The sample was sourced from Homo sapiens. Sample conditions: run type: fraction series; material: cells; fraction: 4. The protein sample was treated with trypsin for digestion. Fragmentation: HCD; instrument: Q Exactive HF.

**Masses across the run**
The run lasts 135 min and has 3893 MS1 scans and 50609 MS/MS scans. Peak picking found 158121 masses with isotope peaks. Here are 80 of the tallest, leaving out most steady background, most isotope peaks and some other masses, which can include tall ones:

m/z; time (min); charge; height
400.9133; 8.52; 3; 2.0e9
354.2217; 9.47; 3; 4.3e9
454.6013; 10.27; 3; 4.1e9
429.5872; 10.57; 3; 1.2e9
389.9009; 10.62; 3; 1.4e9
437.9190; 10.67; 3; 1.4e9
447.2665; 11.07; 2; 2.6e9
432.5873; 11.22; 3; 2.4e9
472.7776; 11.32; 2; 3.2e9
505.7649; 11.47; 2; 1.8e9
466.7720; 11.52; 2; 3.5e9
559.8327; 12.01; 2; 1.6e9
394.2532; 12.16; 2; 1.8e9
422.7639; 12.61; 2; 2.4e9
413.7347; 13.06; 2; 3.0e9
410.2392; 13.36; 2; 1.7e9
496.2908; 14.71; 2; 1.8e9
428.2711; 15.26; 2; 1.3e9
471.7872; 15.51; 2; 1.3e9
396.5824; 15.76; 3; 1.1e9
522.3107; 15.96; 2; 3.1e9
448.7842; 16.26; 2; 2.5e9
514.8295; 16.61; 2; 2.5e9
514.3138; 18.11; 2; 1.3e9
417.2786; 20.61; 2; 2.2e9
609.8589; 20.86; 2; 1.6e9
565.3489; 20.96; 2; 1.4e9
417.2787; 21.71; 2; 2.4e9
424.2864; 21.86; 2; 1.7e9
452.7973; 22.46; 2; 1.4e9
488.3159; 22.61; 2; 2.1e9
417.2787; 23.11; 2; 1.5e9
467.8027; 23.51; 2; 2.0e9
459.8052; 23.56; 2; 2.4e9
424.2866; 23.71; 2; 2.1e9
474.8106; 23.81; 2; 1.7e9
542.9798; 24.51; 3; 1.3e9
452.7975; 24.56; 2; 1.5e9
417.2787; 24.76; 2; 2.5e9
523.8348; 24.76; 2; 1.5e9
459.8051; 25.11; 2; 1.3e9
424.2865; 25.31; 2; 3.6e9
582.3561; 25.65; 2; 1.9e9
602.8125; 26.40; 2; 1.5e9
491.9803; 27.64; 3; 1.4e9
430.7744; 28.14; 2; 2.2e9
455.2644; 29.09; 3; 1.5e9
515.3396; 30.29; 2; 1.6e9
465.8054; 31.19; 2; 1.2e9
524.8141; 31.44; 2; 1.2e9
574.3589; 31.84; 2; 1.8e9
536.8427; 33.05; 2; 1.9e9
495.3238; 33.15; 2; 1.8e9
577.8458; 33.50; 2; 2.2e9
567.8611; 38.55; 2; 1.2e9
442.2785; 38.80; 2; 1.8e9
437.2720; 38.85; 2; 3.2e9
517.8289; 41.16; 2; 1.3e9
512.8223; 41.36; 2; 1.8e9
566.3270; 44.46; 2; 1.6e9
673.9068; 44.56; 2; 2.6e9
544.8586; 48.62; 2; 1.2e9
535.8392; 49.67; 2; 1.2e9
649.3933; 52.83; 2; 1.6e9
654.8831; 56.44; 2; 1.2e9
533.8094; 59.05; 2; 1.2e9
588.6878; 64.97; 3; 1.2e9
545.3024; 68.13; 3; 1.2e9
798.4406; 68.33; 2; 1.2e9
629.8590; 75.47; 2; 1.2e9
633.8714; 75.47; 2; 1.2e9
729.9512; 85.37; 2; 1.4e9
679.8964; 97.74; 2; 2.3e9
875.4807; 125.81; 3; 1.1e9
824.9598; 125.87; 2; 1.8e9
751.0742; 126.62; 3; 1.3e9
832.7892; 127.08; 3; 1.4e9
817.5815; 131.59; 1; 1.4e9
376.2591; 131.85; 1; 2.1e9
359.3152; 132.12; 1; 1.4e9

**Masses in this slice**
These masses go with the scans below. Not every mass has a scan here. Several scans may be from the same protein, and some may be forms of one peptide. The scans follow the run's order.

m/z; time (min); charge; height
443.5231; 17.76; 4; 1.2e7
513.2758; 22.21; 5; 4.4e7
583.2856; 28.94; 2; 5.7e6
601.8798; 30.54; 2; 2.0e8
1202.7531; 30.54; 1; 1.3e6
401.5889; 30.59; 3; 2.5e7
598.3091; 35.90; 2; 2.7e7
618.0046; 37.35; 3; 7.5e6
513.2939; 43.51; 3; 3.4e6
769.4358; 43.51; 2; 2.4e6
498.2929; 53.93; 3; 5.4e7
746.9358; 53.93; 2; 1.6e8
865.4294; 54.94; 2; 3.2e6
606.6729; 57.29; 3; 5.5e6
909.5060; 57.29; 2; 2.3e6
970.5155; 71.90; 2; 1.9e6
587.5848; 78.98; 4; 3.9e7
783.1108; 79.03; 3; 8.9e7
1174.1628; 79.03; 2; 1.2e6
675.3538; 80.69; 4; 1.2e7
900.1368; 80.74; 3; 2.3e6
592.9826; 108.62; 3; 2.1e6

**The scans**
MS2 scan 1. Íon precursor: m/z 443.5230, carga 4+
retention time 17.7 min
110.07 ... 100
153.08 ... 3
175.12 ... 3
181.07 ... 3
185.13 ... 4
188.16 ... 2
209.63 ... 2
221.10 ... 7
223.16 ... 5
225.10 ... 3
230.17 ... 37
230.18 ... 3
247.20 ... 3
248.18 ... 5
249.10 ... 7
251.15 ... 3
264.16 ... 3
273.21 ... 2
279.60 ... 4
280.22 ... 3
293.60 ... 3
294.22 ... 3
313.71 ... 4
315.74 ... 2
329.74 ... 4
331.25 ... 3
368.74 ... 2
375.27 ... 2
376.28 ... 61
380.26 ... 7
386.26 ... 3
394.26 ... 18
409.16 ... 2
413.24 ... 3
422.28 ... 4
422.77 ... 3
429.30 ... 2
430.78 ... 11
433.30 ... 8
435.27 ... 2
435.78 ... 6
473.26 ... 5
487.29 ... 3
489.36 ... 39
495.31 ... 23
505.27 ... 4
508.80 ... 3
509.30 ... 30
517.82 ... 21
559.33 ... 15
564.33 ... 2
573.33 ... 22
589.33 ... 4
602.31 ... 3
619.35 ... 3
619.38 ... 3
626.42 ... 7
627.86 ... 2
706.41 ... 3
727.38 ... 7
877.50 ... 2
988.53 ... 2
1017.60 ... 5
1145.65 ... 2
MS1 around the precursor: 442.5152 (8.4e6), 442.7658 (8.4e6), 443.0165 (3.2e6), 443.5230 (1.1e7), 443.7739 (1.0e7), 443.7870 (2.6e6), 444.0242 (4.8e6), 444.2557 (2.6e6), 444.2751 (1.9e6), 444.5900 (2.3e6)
Interpretation: (+229.16)-K(+229.16)AETEQHIK(+229.16)
Assignment confidence: confident, 99%
Lower-ranked matches: none close
From: Arf-GAP with Rho-GAP domain, ANK repeat and PH domain-containing protein 1 (ARAP1, Q96P48)
Assigned peaks: 110.07 (imm(H)), 223.16 (int HI-28), 230.17 (tag ion), 251.15 (int HI), 294.22 (b1(2+)), 313.71 (y3(2+)), 329.74 (b2(2+)), 376.28 (y1), 394.26 (b3(2+)), 435.78 (b4-18(2+)), 489.36 (y2), 509.30 (b5(2+)), 564.33 (b6-18(2+)), 573.33 (b6(2+)), 626.42 (y3), 1017.60 (b5), 1145.65 (b6)

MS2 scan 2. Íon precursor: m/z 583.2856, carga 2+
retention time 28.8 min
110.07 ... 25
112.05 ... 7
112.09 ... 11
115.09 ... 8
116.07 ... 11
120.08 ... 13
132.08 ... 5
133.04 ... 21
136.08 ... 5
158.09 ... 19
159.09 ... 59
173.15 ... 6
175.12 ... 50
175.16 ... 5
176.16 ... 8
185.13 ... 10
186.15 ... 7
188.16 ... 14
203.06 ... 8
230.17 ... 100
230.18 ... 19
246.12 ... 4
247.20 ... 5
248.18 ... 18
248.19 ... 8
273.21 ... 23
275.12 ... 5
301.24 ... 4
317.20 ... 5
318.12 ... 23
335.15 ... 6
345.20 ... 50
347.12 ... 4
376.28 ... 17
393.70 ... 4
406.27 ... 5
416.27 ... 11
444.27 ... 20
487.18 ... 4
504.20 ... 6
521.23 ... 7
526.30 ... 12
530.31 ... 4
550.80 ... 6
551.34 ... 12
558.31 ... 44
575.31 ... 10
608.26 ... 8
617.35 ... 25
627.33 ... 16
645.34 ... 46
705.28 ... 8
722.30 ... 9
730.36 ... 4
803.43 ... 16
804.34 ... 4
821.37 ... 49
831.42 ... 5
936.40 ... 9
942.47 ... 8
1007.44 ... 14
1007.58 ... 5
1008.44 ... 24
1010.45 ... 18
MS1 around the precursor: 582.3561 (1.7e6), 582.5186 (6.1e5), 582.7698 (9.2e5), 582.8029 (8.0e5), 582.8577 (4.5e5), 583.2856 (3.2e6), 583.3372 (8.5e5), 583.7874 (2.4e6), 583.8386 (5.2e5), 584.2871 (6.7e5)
Interpretation: (+229.16)-DVNSWC(+57.02)R
Assignment confidence: confident, 99%
Lower-ranked matches: none close
From: Diacylglycerol O-acyltransferase 1 (DGAT1, O75907)
Assigned peaks: 112.09 (imm(R-17)), 133.04 (imm(C(cam))), 158.09 (y1-17), 159.09 (imm(W)), 175.12 (y1), 230.17 (tag ion), 317.20 (a1), 318.12 (y2-17), 335.15 (y2), 345.20 (b1), 347.12 (int WC(+57.02)), 416.27 (a2), 444.27 (b2), 504.20 (y3-17), 521.23 (y3), 530.31 (a3), 558.31 (b3), 608.26 (y4), 617.35 (a4), 627.33 (b4-18), 645.34 (b4), 705.28 (y5-17), 722.30 (y5), 803.43 (a5), 804.34 (y6-17), 821.37 (y6), 831.42 (b5)

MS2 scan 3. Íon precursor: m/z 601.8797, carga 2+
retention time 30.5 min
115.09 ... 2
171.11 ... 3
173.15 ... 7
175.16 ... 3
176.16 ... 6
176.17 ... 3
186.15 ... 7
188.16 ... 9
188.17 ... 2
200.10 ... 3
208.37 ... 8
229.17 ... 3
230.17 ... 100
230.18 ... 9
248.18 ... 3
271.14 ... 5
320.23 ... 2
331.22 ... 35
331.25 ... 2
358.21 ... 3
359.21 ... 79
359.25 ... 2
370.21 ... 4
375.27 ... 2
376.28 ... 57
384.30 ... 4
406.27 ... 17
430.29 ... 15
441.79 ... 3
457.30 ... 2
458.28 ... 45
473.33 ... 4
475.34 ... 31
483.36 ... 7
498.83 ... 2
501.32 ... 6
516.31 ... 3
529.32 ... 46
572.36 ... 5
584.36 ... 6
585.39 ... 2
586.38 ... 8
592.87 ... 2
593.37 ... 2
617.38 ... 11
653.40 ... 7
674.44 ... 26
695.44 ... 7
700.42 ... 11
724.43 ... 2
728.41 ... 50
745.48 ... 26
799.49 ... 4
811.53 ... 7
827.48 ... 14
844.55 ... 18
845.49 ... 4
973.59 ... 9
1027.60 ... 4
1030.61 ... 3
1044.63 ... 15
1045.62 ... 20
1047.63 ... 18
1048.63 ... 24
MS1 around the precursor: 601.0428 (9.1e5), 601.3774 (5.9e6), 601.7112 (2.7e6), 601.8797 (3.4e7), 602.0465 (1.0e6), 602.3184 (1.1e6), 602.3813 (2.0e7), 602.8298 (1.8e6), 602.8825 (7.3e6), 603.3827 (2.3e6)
Interpretation: (+229.16)-EVAAQVK(+229.16)
Assignment confidence: fairly confident, 95%
Lower-ranked matches: none close
From: Parkinson disease protein 7 (PARK7, Q99497)
Assigned peaks: 171.11 (int VA), 200.10 (int AQ), 230.17 (tag ion), 271.14 (int AAQ), 331.22 (a1), 359.21 (b1), 359.25 (y1-17), 370.21 (int VAAQ), 376.28 (y1), 430.29 (a2), 458.28 (b2), 475.34 (y2), 501.32 (a3), 529.32 (b3), 585.39 (y3-18), 586.38 (y3-17), 592.87 (parent-18(2+)), 593.37 (parent-17(2+)), 674.44 (y4), 700.42 (a5), 728.41 (b5), 745.48 (y5), 799.49 (a6), 827.48 (b6), 844.55 (y6)

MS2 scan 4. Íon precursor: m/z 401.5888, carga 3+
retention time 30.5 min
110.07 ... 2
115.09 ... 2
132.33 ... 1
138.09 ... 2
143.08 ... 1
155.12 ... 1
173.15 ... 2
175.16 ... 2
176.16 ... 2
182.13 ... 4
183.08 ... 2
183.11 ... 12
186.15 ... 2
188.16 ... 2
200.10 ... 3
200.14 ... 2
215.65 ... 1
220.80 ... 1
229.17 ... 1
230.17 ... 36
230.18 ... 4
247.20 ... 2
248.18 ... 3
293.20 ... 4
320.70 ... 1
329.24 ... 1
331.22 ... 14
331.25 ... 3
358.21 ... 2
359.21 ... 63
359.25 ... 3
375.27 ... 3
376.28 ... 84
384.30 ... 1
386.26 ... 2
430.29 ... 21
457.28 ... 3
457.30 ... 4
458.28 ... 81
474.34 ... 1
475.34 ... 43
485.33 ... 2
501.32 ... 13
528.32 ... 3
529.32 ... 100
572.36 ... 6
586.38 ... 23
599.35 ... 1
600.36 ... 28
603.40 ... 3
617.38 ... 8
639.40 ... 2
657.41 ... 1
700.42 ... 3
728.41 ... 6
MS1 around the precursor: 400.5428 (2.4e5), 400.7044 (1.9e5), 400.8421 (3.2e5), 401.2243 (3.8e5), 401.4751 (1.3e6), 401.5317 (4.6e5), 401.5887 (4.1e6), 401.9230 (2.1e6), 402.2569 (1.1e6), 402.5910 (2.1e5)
Same neutral mass as scan 3, in a different charge state and at about the same time. Recurring here: that scan's b1, b2, b3, b5, y1 and y2.
Interpretation: (+229.16)-EVAAQVK(+229.16)
Assignment confidence: confident, 99%
Lower-ranked matches: none close
From: Parkinson disease protein 7 (PARK7, Q99497)
Assigned peaks: 115.09 (int AA-28), 143.08 (int AA), 200.10 (int AQ), 230.17 (tag ion), 331.22 (a1), 359.21 (b1), 359.25 (y1-17), 376.28 (y1), 430.29 (a2), 458.28 (b2), 475.34 (y2), 501.32 (a3), 529.32 (b3), 572.36 (a4), 586.38 (y3-17), 600.36 (b4), 603.40 (y3), 657.41 (y4-17), 700.42 (a5), 728.41 (b5)

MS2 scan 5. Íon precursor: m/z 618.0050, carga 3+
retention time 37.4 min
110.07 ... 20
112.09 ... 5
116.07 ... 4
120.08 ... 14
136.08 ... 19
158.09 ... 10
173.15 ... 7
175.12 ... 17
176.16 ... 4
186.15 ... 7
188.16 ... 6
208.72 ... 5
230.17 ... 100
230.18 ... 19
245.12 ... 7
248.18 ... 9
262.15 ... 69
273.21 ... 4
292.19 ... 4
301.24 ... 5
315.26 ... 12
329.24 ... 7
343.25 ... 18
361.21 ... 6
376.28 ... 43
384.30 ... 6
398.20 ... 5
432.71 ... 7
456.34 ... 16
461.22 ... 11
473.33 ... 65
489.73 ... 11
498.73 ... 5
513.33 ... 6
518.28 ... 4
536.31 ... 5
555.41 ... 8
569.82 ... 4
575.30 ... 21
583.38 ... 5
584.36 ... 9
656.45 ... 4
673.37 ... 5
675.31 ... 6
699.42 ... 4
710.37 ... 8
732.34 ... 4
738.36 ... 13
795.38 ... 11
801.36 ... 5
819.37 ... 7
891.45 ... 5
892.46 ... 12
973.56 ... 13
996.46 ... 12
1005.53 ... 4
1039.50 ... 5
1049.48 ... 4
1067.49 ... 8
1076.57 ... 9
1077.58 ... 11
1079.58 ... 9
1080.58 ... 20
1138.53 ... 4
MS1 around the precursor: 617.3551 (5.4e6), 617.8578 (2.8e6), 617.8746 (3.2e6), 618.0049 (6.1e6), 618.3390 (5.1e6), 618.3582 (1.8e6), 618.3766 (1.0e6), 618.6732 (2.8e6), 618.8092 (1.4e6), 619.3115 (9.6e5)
Interpretation: (+229.16)-GSSGGYGSGGAALQPK(+229.16)
Assignment confidence: confident, 99%
Lower-ranked matches: none close
From: WAS/WASL-interacting protein family member 2 (WIPF2, Q8TF74)
Assigned peaks: 136.08 (imm(Y)), 230.17 (tag ion), 376.28 (y1), 473.33 (y2), 518.28 (b4), 575.30 (b5), 583.38 (y3-18), 584.36 (y3-17), 710.37 (a6), 738.36 (b6), 795.38 (b7), 996.46 (b10), 1039.50 (a11), 1049.48 (b11-18), 1067.49 (b11), 1138.53 (b12)

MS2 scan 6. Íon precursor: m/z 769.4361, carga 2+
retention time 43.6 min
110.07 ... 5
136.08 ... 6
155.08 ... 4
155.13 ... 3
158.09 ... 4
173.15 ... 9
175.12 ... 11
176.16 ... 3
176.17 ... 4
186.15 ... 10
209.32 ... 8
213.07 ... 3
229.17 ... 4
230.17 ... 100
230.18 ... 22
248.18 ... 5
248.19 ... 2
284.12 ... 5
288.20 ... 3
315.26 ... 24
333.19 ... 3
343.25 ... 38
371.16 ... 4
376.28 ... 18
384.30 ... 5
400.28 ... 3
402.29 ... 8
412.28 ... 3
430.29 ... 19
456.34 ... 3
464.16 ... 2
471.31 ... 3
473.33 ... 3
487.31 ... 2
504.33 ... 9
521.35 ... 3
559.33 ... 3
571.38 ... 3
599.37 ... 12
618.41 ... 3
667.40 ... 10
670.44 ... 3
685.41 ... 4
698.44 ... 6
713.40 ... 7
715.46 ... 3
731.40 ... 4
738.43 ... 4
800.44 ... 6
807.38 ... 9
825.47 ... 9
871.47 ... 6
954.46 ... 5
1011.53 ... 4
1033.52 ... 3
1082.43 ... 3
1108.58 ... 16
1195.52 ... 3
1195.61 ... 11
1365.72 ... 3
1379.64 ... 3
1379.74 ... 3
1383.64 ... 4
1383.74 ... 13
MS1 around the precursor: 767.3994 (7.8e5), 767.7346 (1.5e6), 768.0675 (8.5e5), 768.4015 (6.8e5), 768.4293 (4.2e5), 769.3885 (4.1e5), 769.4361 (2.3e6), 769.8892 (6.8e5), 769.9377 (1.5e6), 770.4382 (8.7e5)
Interpretation: (+229.16)-LSPGESAYQK(+229.16)
Assignment confidence: confident, 99%
Lower-ranked matches: none close
From: Phostensin (PPP1R18, Q6NYC8)
Assigned peaks: 136.08 (imm(Y)), 230.17 (tag ion), 284.12 (int PGE), 315.26 (a1), 343.25 (b1), 371.16 (int SPGE), 376.28 (y1), 402.29 (a2), 412.28 (b2-18), 430.29 (b2), 487.31 (y2-17), 504.33 (y2), 667.40 (y3), 685.41 (a5), 713.40 (b5), 738.43 (y4), 800.44 (b6), 825.47 (y5), 871.47 (b7), 1011.53 (y7), 1108.58 (y8), 1195.61 (y9)

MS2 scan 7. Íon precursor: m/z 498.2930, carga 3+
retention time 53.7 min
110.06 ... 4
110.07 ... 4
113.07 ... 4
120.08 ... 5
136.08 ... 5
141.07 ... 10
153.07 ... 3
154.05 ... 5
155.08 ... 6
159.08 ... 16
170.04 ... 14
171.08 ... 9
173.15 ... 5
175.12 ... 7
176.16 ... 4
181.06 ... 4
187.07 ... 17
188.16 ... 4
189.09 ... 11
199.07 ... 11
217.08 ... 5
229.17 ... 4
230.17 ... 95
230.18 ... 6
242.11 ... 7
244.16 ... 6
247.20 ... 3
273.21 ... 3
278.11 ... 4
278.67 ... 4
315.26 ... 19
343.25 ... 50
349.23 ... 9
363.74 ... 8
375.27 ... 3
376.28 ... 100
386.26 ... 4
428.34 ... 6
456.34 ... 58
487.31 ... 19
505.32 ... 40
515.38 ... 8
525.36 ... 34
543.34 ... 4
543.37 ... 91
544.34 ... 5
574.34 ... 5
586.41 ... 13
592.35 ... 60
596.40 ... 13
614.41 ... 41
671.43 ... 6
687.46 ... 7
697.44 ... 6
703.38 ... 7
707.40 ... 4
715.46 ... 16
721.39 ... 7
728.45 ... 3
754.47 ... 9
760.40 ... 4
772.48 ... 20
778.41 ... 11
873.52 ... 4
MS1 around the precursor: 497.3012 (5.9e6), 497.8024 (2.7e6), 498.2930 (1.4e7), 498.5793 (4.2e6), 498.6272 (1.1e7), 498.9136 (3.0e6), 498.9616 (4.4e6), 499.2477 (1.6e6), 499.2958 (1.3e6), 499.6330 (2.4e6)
Interpretation: (+229.16)-LLSATGESEK(+229.16)
Assignment confidence: confident, 99%
Lower-ranked matches: none close
From: Tetraspanin-8 (TSPAN8, P19075)
Assigned peaks: 141.07 (int SA-18), 159.08 (int SA), 187.07 (int GE), 189.09 (int ES-28), 199.07 (int ES-18), 217.08 (int ES), 230.17 (tag ion), 244.16 (y2-18(2+)), 315.26 (a1), 343.25 (b1), 376.28 (y1), 428.34 (a2), 456.34 (b2), 487.31 (y2-18), 505.32 (y2), 515.38 (a3), 525.36 (b3-18), 543.37 (b3), 574.34 (y3-18), 586.41 (a4), 592.35 (y3), 596.40 (b4-18), 614.41 (b4), 687.46 (a5), 697.44 (b5-18), 703.38 (y4-18), 715.46 (b5), 721.39 (y4), 754.47 (b6-18), 760.40 (y5-18), 772.48 (b6), 778.41 (y5)

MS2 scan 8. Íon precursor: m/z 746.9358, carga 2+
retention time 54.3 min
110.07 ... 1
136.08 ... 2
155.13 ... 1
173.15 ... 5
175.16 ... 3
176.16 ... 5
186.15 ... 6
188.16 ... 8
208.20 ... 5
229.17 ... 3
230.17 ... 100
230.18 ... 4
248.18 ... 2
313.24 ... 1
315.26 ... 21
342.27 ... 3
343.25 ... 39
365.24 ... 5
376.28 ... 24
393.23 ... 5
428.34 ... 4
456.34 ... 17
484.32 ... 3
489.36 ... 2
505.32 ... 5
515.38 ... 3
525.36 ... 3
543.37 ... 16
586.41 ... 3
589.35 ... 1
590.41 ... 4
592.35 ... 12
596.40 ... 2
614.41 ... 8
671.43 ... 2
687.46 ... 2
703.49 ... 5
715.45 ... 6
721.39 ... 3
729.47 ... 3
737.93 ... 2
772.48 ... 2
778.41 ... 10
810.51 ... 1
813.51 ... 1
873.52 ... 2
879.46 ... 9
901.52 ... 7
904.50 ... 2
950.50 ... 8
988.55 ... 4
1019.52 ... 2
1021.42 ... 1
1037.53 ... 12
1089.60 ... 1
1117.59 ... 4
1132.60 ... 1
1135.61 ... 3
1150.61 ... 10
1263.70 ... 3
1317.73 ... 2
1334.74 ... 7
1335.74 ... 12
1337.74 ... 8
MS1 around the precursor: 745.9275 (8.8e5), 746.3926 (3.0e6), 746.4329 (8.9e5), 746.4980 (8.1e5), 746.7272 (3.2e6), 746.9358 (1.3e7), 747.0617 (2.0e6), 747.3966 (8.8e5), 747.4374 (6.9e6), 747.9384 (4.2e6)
The same neutral mass as scan 7, in a different charge state. Shared peaks include scan 7's b4, b5, b6, y1, y2, y3, y4 and y5.
Interpretation: (+229.16)-LLSATGESEK(+229.16)
Assignment confidence: confident, 99%
Lower-ranked matches: none close
From: Tetraspanin-8 (TSPAN8, P19075)
Assigned peaks: 230.17 (tag ion), 315.26 (a1), 343.25 (b1), 376.28 (y1), 428.34 (a2), 456.34 (b2), 505.32 (y2), 515.38 (a3), 525.36 (b3-18), 543.37 (b3), 586.41 (a4), 592.35 (y3), 596.40 (b4-18), 614.41 (b4), 687.46 (a5), 715.45 (b5), 721.39 (y4), 737.93 (parent-18(2+)), 772.48 (b6), 778.41 (y5), 873.52 (a7), 879.46 (y6), 901.52 (b7), 950.50 (y7), 988.55 (b8), 1019.52 (y8-18), 1037.53 (y8), 1089.60 (a9), 1117.59 (b9), 1132.60 (y9-18), 1150.61 (y9)

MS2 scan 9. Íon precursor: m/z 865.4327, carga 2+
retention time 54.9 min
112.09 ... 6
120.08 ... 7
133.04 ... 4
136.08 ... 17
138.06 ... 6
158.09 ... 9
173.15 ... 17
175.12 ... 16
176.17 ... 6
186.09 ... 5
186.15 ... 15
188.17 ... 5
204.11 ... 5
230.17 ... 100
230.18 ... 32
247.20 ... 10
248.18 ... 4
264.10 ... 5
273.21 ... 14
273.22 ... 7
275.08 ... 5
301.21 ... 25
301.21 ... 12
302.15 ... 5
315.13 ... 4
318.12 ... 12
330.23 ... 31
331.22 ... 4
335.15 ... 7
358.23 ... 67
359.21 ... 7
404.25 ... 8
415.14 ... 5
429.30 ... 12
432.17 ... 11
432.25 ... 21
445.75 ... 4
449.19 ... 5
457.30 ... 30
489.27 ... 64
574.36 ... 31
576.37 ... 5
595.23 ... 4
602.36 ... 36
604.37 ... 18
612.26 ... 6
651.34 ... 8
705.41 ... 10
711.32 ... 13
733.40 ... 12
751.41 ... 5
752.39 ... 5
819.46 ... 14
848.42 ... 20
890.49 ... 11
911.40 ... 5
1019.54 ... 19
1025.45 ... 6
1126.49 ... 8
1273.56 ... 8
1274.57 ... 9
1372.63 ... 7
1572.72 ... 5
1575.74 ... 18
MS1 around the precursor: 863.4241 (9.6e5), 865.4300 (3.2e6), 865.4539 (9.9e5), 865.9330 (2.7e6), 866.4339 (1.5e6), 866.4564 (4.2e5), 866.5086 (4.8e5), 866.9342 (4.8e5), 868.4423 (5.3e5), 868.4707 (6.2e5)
Interpretation: (+229.16)-QVFTNAEVYNC(+57.02)R
Assignment confidence: confident, 99%
Lower-ranked matches: none close
From: Tyrosine-protein kinase BAZ1B (BAZ1B, Q9UIG0)
Assigned peaks: 112.09 (imm(R-17)), 120.08 (imm(F)), 133.04 (imm(C(cam))), 136.08 (imm(Y)), 158.09 (y1-17), 175.12 (y1), 230.17 (tag ion), 315.13 (int NAE), 318.12 (y2-17), 330.23 (a1), 335.15 (y2), 358.23 (b1), 429.30 (a2), 432.17 (y3-17), 449.19 (y3), 457.30 (b2), 576.37 (a3), 595.23 (y4-17), 604.37 (b3), 612.26 (y4), 705.41 (b4), 711.32 (y5), 819.46 (b5), 890.49 (b6), 911.40 (y7), 1019.54 (b7), 1025.45 (y8), 1126.49 (y9), 1273.56 (y10), 1274.57 (y10 M+1), 1372.63 (y11)

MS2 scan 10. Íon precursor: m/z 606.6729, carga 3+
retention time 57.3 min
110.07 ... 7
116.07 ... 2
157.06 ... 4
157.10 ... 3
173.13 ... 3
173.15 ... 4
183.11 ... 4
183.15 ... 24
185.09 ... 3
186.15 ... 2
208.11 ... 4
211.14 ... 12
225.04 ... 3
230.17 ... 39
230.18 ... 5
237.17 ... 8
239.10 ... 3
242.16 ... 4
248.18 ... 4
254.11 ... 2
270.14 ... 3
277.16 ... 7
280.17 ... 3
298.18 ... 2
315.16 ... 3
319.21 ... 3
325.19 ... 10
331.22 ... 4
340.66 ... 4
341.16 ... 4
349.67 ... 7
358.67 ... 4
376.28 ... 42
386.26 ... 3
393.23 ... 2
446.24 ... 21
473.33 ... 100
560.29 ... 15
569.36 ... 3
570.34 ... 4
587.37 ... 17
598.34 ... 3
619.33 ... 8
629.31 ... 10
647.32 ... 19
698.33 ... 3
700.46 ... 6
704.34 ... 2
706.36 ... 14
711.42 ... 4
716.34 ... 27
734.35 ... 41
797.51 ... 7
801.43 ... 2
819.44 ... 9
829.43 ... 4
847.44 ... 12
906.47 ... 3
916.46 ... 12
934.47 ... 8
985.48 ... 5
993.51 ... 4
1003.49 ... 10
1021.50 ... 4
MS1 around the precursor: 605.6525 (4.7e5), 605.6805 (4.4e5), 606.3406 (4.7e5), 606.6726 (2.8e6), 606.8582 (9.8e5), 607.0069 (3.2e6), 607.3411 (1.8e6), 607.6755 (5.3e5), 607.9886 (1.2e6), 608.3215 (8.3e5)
Interpretation: (+229.16)-TDNSSLSSPLNPK(+229.16)
Assignment confidence: confident, 99%
Lower-ranked matches: none close
From: Tyrosine-protein kinase BAZ1B (BAZ1B, Q9UIG0)
Assigned peaks: 157.10 (int SP-28), 183.15 (int PL-28), 185.09 (int SP), 211.14 (int PL), 230.17 (tag ion), 237.17 (y2(2+)), 280.17 (int SPL-18), 298.18 (int SPL), 325.19 (int PLN), 331.22 (b1), 376.28 (y1), 446.24 (b2), 473.33 (y2), 560.29 (b3), 569.36 (y3-18), 570.34 (y3-17), 587.37 (y3), 619.33 (a4), 629.31 (b4-18), 647.32 (b4), 700.46 (y4), 706.36 (a5), 716.34 (b5-18), 734.35 (b5), 797.51 (y5), 819.44 (a6), 829.43 (b6-18), 847.44 (b6), 906.47 (a7), 916.46 (b7-18), 934.47 (b7), 993.51 (a8), 1003.49 (b8-18), 1021.50 (b8)

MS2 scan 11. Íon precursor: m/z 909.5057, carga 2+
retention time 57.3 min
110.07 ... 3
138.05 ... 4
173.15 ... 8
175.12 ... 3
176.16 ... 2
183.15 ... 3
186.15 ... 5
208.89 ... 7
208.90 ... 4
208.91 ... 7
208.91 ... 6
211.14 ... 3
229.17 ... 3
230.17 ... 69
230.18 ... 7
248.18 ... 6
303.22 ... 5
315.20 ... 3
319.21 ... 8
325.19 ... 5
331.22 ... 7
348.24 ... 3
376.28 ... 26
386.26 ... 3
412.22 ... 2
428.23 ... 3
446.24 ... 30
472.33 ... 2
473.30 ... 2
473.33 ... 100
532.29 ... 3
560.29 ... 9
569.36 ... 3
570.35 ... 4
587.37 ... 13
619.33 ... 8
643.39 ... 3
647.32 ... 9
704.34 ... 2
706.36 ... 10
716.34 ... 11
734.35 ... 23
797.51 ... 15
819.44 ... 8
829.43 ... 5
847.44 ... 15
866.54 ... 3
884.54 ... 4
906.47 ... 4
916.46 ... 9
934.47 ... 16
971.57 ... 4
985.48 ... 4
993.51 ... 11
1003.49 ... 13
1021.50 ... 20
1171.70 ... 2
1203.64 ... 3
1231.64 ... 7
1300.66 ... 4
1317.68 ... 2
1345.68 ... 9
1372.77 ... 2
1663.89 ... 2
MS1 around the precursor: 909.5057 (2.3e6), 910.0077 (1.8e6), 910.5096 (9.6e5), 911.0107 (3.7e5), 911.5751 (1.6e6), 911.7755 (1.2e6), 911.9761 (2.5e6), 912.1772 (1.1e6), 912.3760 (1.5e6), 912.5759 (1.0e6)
The same neutral mass as scan 10, at another charge and at about the same time. Recurring here: scan 10's b5, b6, b7, b8, y1, y2, y3 and y5.
Interpretation: (+229.16)-TDNSSLSSPLNPK(+229.16)
Assignment confidence: confident, 99%
Lower-ranked matches: none close
From: Tyrosine-protein kinase BAZ1B (BAZ1B, Q9UIG0)
Assigned peaks: 183.15 (int PL-28), 211.14 (int PL), 230.17 (tag ion), 303.22 (a1), 325.19 (int PLN), 331.22 (b1), 376.28 (y1), 412.22 (int SPLN), 428.23 (b2-18), 446.24 (b2), 473.33 (y2), 532.29 (a3), 560.29 (b3), 569.36 (y3-18), 570.35 (y3-17), 587.37 (y3), 619.33 (a4), 647.32 (b4), 706.36 (a5), 716.34 (b5-18), 734.35 (b5), 797.51 (y5), 819.44 (a6), 829.43 (b6-18), 847.44 (b6), 884.54 (y6), 906.47 (a7), 916.46 (b7-18), 934.47 (b7), 971.57 (y7), 993.51 (a8), 1003.49 (b8-18), 1021.50 (b8), 1171.70 (y9), 1203.64 (a10), 1231.64 (b10), 1317.68 (a11), 1345.68 (b11), 1372.77 (y11)

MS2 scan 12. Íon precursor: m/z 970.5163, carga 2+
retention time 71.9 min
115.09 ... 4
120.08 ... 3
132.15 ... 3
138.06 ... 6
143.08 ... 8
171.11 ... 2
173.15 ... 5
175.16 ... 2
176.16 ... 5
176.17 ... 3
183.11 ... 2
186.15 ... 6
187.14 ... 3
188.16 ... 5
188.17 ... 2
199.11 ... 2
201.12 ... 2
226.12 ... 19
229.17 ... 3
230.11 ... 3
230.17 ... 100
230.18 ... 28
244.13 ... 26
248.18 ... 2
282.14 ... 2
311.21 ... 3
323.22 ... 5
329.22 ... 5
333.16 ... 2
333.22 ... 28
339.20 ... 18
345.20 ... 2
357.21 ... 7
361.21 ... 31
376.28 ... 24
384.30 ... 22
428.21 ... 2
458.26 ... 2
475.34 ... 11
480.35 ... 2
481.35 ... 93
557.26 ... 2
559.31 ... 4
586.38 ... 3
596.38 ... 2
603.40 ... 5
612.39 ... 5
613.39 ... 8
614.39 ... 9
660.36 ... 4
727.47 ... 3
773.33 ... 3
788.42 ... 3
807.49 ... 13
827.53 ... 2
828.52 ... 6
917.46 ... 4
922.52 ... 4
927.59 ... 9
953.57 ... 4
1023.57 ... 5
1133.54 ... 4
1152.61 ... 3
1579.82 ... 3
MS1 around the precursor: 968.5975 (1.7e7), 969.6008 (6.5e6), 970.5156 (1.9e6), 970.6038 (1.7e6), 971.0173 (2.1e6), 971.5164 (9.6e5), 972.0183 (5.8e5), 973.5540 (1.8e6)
Interpretation: (+229.16)-MPTTQETDGFQVK(+229.16)
Assignment confidence: confident, 99%
Lower-ranked matches: none close
From: SWI/SNF-related matrix-associated actin-dependent regulator of chromatin subfamily D member 2 (SMARCD2, Q92925)
Assigned peaks: 120.08 (imm(F)), 230.17 (tag ion), 333.16 (int GFQ), 333.22 (a1), 361.21 (b1), 376.28 (y1), 428.21 (int PTTQ), 458.26 (b2), 475.34 (y2), 557.26 (int PTTQE), 559.31 (b3), 586.38 (y3-17), 603.40 (y3), 660.36 (b4), 788.42 (b5), 807.49 (y5), 917.46 (b6), 922.52 (y6), 1023.57 (y7), 1133.54 (b8), 1152.61 (y8), 1579.82 (y12)

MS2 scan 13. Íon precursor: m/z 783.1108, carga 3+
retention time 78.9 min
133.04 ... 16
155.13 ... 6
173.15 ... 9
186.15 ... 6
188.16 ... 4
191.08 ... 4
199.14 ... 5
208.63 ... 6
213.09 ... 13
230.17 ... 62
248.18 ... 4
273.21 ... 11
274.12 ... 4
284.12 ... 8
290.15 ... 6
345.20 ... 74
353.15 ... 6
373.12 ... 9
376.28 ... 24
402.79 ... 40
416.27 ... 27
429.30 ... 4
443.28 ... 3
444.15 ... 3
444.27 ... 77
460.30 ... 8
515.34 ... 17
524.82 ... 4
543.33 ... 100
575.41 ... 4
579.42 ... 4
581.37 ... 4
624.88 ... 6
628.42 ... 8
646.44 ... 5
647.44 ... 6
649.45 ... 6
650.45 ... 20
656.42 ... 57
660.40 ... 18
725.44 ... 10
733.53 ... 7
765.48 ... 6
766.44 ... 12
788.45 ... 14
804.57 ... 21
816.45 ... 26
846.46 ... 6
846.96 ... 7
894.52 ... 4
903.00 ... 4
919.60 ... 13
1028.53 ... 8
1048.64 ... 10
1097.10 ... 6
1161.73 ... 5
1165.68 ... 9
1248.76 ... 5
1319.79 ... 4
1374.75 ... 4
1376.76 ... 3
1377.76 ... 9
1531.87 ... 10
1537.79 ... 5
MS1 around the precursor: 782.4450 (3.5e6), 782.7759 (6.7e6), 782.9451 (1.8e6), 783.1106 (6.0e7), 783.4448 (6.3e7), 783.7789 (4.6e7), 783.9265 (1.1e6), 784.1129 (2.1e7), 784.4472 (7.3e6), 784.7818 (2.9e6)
Interpretation: (+229.16)-DVVIC(+57.02)PDASLEDAK(+229.16)K(+229.16)
Assignment confidence: confident, 99%
Lower-ranked matches: none close
From: Parkinson disease protein 7 (PARK7, Q99497)
Assigned peaks: 133.04 (imm(C(cam))), 199.14 (int VV), 213.09 (int PD), 230.17 (tag ion), 274.12 (int IC(+57.02)), 284.12 (int PDA), 345.20 (b1), 373.12 (int C(+57.02)PD), 376.28 (y1), 402.79 (y3(2+)), 416.27 (a2), 429.30 (int AK(+229.16)), 444.15 (int C(+57.02)PDA), 444.27 (b2), 460.30 (y4(2+)), 515.34 (a3), 524.82 (y5(2+)), 543.33 (b3), 581.37 (y6(2+)), 624.88 (y7(2+)), 628.42 (a4), 656.42 (b4), 660.40 (y8(2+)), 733.53 (y2), 766.44 (y10(2+)), 788.45 (a5), 804.57 (y3), 816.45 (b5), 846.46 (y11(2+)), 846.96 (y11(2+) M+1), 903.00 (y12(2+)), 919.60 (y4), 1028.53 (b7), 1048.64 (y5), 1161.73 (y6), 1248.76 (y7), 1319.79 (y8), 1531.87 (y10)

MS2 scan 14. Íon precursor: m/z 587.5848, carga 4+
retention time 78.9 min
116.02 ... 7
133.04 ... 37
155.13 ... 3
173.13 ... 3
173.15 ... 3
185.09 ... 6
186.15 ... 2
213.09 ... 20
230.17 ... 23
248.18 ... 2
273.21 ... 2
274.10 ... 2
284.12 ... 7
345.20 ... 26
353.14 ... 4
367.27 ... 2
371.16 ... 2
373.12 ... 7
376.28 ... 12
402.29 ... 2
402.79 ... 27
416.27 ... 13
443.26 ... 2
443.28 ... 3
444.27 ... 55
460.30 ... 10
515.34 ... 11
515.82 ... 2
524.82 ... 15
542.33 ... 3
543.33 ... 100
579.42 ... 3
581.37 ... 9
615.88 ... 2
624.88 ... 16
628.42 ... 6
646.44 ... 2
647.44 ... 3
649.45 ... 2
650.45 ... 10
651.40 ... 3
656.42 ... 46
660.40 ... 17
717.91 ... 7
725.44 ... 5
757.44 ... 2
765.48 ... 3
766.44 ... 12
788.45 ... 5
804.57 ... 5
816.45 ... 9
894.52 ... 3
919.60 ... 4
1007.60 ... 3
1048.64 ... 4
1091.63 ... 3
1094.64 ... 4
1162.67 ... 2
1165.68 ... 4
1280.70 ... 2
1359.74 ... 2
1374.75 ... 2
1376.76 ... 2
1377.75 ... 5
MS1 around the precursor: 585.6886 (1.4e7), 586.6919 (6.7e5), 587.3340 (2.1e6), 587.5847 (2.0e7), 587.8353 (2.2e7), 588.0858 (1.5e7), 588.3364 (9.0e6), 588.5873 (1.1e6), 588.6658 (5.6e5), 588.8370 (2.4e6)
Same neutral mass as scan 13, in a different charge state and at about the same time. Recurring here: scan 13's y4, y4(2+), y5, y5(2+), y6(2+), y7(2+), y8(2+) and y10(2+).
Interpretation: (+229.16)-DVVIC(+57.02)PDASLEDAK(+229.16)K(+229.16)
Assignment confidence: confident, 99%
Lower-ranked matches: none close
From: Parkinson disease protein 7 (PARK7, Q99497)
Assigned peaks: 133.04 (imm(C(cam))), 185.09 (int PD-28), 213.09 (int PD), 230.17 (tag ion), 274.10 (int DAS), 284.12 (int PDA), 345.20 (b1), 367.27 (y2(2+)), 371.16 (int PDAS), 373.12 (int C(+57.02)PD), 376.28 (y1), 402.79 (y3(2+)), 416.27 (a2), 444.27 (b2), 460.30 (y4(2+)), 515.34 (a3), 515.82 (y5-18(2+)), 524.82 (y5(2+)), 543.33 (b3), 581.37 (y6(2+)), 615.88 (y7-18(2+)), 624.88 (y7(2+)), 628.42 (a4), 651.40 (y8-18(2+)), 656.42 (b4), 660.40 (y8(2+)), 717.91 (y9(2+)), 757.44 (y10-18(2+)), 766.44 (y10(2+)), 788.45 (a5), 804.57 (y3), 816.45 (b5), 919.60 (y4), 1048.64 (y5)

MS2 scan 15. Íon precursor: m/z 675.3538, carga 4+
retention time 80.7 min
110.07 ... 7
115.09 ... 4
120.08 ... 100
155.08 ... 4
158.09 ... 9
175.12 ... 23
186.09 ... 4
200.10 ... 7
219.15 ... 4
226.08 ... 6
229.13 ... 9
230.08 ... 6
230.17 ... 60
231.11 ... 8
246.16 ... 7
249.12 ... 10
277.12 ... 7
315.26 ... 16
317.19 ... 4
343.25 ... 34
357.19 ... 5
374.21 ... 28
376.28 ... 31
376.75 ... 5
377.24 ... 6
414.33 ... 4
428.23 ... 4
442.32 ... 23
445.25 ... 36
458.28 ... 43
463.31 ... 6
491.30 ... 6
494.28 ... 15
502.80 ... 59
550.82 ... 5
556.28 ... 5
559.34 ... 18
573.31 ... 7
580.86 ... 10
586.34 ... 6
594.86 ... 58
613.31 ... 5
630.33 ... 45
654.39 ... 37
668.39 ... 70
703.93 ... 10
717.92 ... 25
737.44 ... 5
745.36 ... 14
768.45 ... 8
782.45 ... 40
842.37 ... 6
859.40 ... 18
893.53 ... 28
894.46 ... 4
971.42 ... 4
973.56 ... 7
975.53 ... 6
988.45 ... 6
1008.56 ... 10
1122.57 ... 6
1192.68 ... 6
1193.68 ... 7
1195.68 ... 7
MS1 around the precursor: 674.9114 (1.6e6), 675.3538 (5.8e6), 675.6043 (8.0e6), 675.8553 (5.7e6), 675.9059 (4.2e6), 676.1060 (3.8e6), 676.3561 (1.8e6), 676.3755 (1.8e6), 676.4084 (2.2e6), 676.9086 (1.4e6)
Interpretation: (+229.16)-LVPGRHDIAFVEFENDGQAGAAR
Assignment confidence: confident, 99%
Lower-ranked matches: none close
From: U2 small nuclear ribonucleoprotein B'' (SNRPB2, P08579)
Assigned peaks: 110.07 (imm(H)), 120.08 (imm(F)), 155.08 (int PG), 158.09 (y1-17), 175.12 (y1), 186.09 (int GQ), 200.10 (int QA), 229.13 (y2-17), 230.08 (int ND), 230.17 (tag ion), 246.16 (y2), 249.12 (int EF-28), 277.12 (int EF), 315.26 (a1), 317.19 (y3), 343.25 (b1), 357.19 (y4-17), 374.21 (y4), 376.75 (b5(2+)), 414.33 (a2), 428.23 (y5-17), 442.32 (b2), 445.25 (y5), 494.28 (b7-17(2+)), 502.80 (b7(2+)), 550.82 (b8-17(2+)), 556.28 (y6-17), 559.34 (b8(2+)), 573.31 (y6), 586.34 (b9-17(2+)), 594.86 (b9(2+)), 613.31 (y7-17), 630.33 (y7), 668.39 (b10(2+)), 717.92 (b11(2+)), 745.36 (y8), 782.45 (b12(2+)), 842.37 (y9-17), 859.40 (y9), 971.42 (y10-17), 988.45 (y10)

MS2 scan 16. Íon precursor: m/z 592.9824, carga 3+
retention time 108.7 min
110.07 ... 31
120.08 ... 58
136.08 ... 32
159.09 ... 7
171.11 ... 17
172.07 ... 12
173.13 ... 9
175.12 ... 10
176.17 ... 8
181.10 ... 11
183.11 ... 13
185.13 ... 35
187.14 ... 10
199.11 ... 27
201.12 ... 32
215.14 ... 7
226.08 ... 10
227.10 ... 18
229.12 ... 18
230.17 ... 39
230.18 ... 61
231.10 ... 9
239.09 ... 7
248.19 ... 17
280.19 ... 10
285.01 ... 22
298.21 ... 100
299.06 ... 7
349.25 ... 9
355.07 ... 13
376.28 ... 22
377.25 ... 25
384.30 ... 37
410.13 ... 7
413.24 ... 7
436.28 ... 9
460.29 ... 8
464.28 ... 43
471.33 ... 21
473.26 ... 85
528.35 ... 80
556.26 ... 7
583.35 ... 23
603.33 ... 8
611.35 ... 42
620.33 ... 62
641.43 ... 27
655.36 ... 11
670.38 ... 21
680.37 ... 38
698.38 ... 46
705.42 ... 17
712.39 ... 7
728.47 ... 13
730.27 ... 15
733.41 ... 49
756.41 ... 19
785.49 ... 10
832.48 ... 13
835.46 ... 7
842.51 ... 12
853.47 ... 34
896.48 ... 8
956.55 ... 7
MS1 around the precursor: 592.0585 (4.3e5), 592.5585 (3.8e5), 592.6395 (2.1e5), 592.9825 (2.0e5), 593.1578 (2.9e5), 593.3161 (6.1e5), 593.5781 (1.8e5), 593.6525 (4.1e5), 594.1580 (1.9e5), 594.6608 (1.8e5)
Interpretation: unassigned

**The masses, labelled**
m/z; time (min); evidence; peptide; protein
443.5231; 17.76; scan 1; (+229.16)-K(+229.16)AETEQHIK(+229.16); ARAP1
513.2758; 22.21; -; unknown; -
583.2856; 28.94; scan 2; (+229.16)-DVNSWC(+57.02)R; DGAT1
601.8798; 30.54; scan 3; (+229.16)-EVAAQVK(+229.16); PARK7
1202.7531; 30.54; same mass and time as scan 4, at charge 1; (+229.16)-EVAAQVK(+229.16); PARK7
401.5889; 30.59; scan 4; (+229.16)-EVAAQVK(+229.16); PARK7
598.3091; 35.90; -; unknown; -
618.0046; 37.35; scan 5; (+229.16)-GSSGGYGSGGAALQPK(+229.16); WIPF2
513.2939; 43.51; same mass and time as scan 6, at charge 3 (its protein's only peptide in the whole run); (+229.16)-LSPGESAYQK(+229.16); PPP1R18 (rests on one peptide)
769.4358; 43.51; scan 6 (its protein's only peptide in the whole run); (+229.16)-LSPGESAYQK(+229.16); PPP1R18 (rests on one peptide)
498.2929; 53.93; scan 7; (+229.16)-LLSATGESEK(+229.16); TSPAN8
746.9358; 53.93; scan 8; (+229.16)-LLSATGESEK(+229.16); TSPAN8
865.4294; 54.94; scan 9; (+229.16)-QVFTNAEVYNC(+57.02)R; BAZ1B
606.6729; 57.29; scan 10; (+229.16)-TDNSSLSSPLNPK(+229.16); BAZ1B
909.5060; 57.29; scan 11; (+229.16)-TDNSSLSSPLNPK(+229.16); BAZ1B
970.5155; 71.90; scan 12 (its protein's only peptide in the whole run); (+229.16)-MPTTQETDGFQVK(+229.16); SMARCD2 (rests on one peptide)
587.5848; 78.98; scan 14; (+229.16)-DVVIC(+57.02)PDASLEDAK(+229.16)K(+229.16); PARK7
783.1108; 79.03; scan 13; (+229.16)-DVVIC(+57.02)PDASLEDAK(+229.16)K(+229.16); PARK7
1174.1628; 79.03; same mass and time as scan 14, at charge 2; (+229.16)-DVVIC(+57.02)PDASLEDAK(+229.16)K(+229.16); PARK7
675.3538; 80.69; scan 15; (+229.16)-LVPGRHDIAFVEFENDGQAGAAR; SNRPB2
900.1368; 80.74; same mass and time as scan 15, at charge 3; (+229.16)-LVPGRHDIAFVEFENDGQAGAAR; SNRPB2
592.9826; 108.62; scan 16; unknown; -

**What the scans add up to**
- Scans 3, 4, 13 and 14: 2 peptides of Parkinson disease protein 7 (PARK7, Q99497). These scans cover residues 49-63 and 176-182 of its 189 residues.
- Scans 9, 10 and 11: 2 peptides of Tyrosine-protein kinase BAZ1B (BAZ1B, Q9UIG0). These scans cover residues 323-335 and 1410-1421 of its 1483 residues.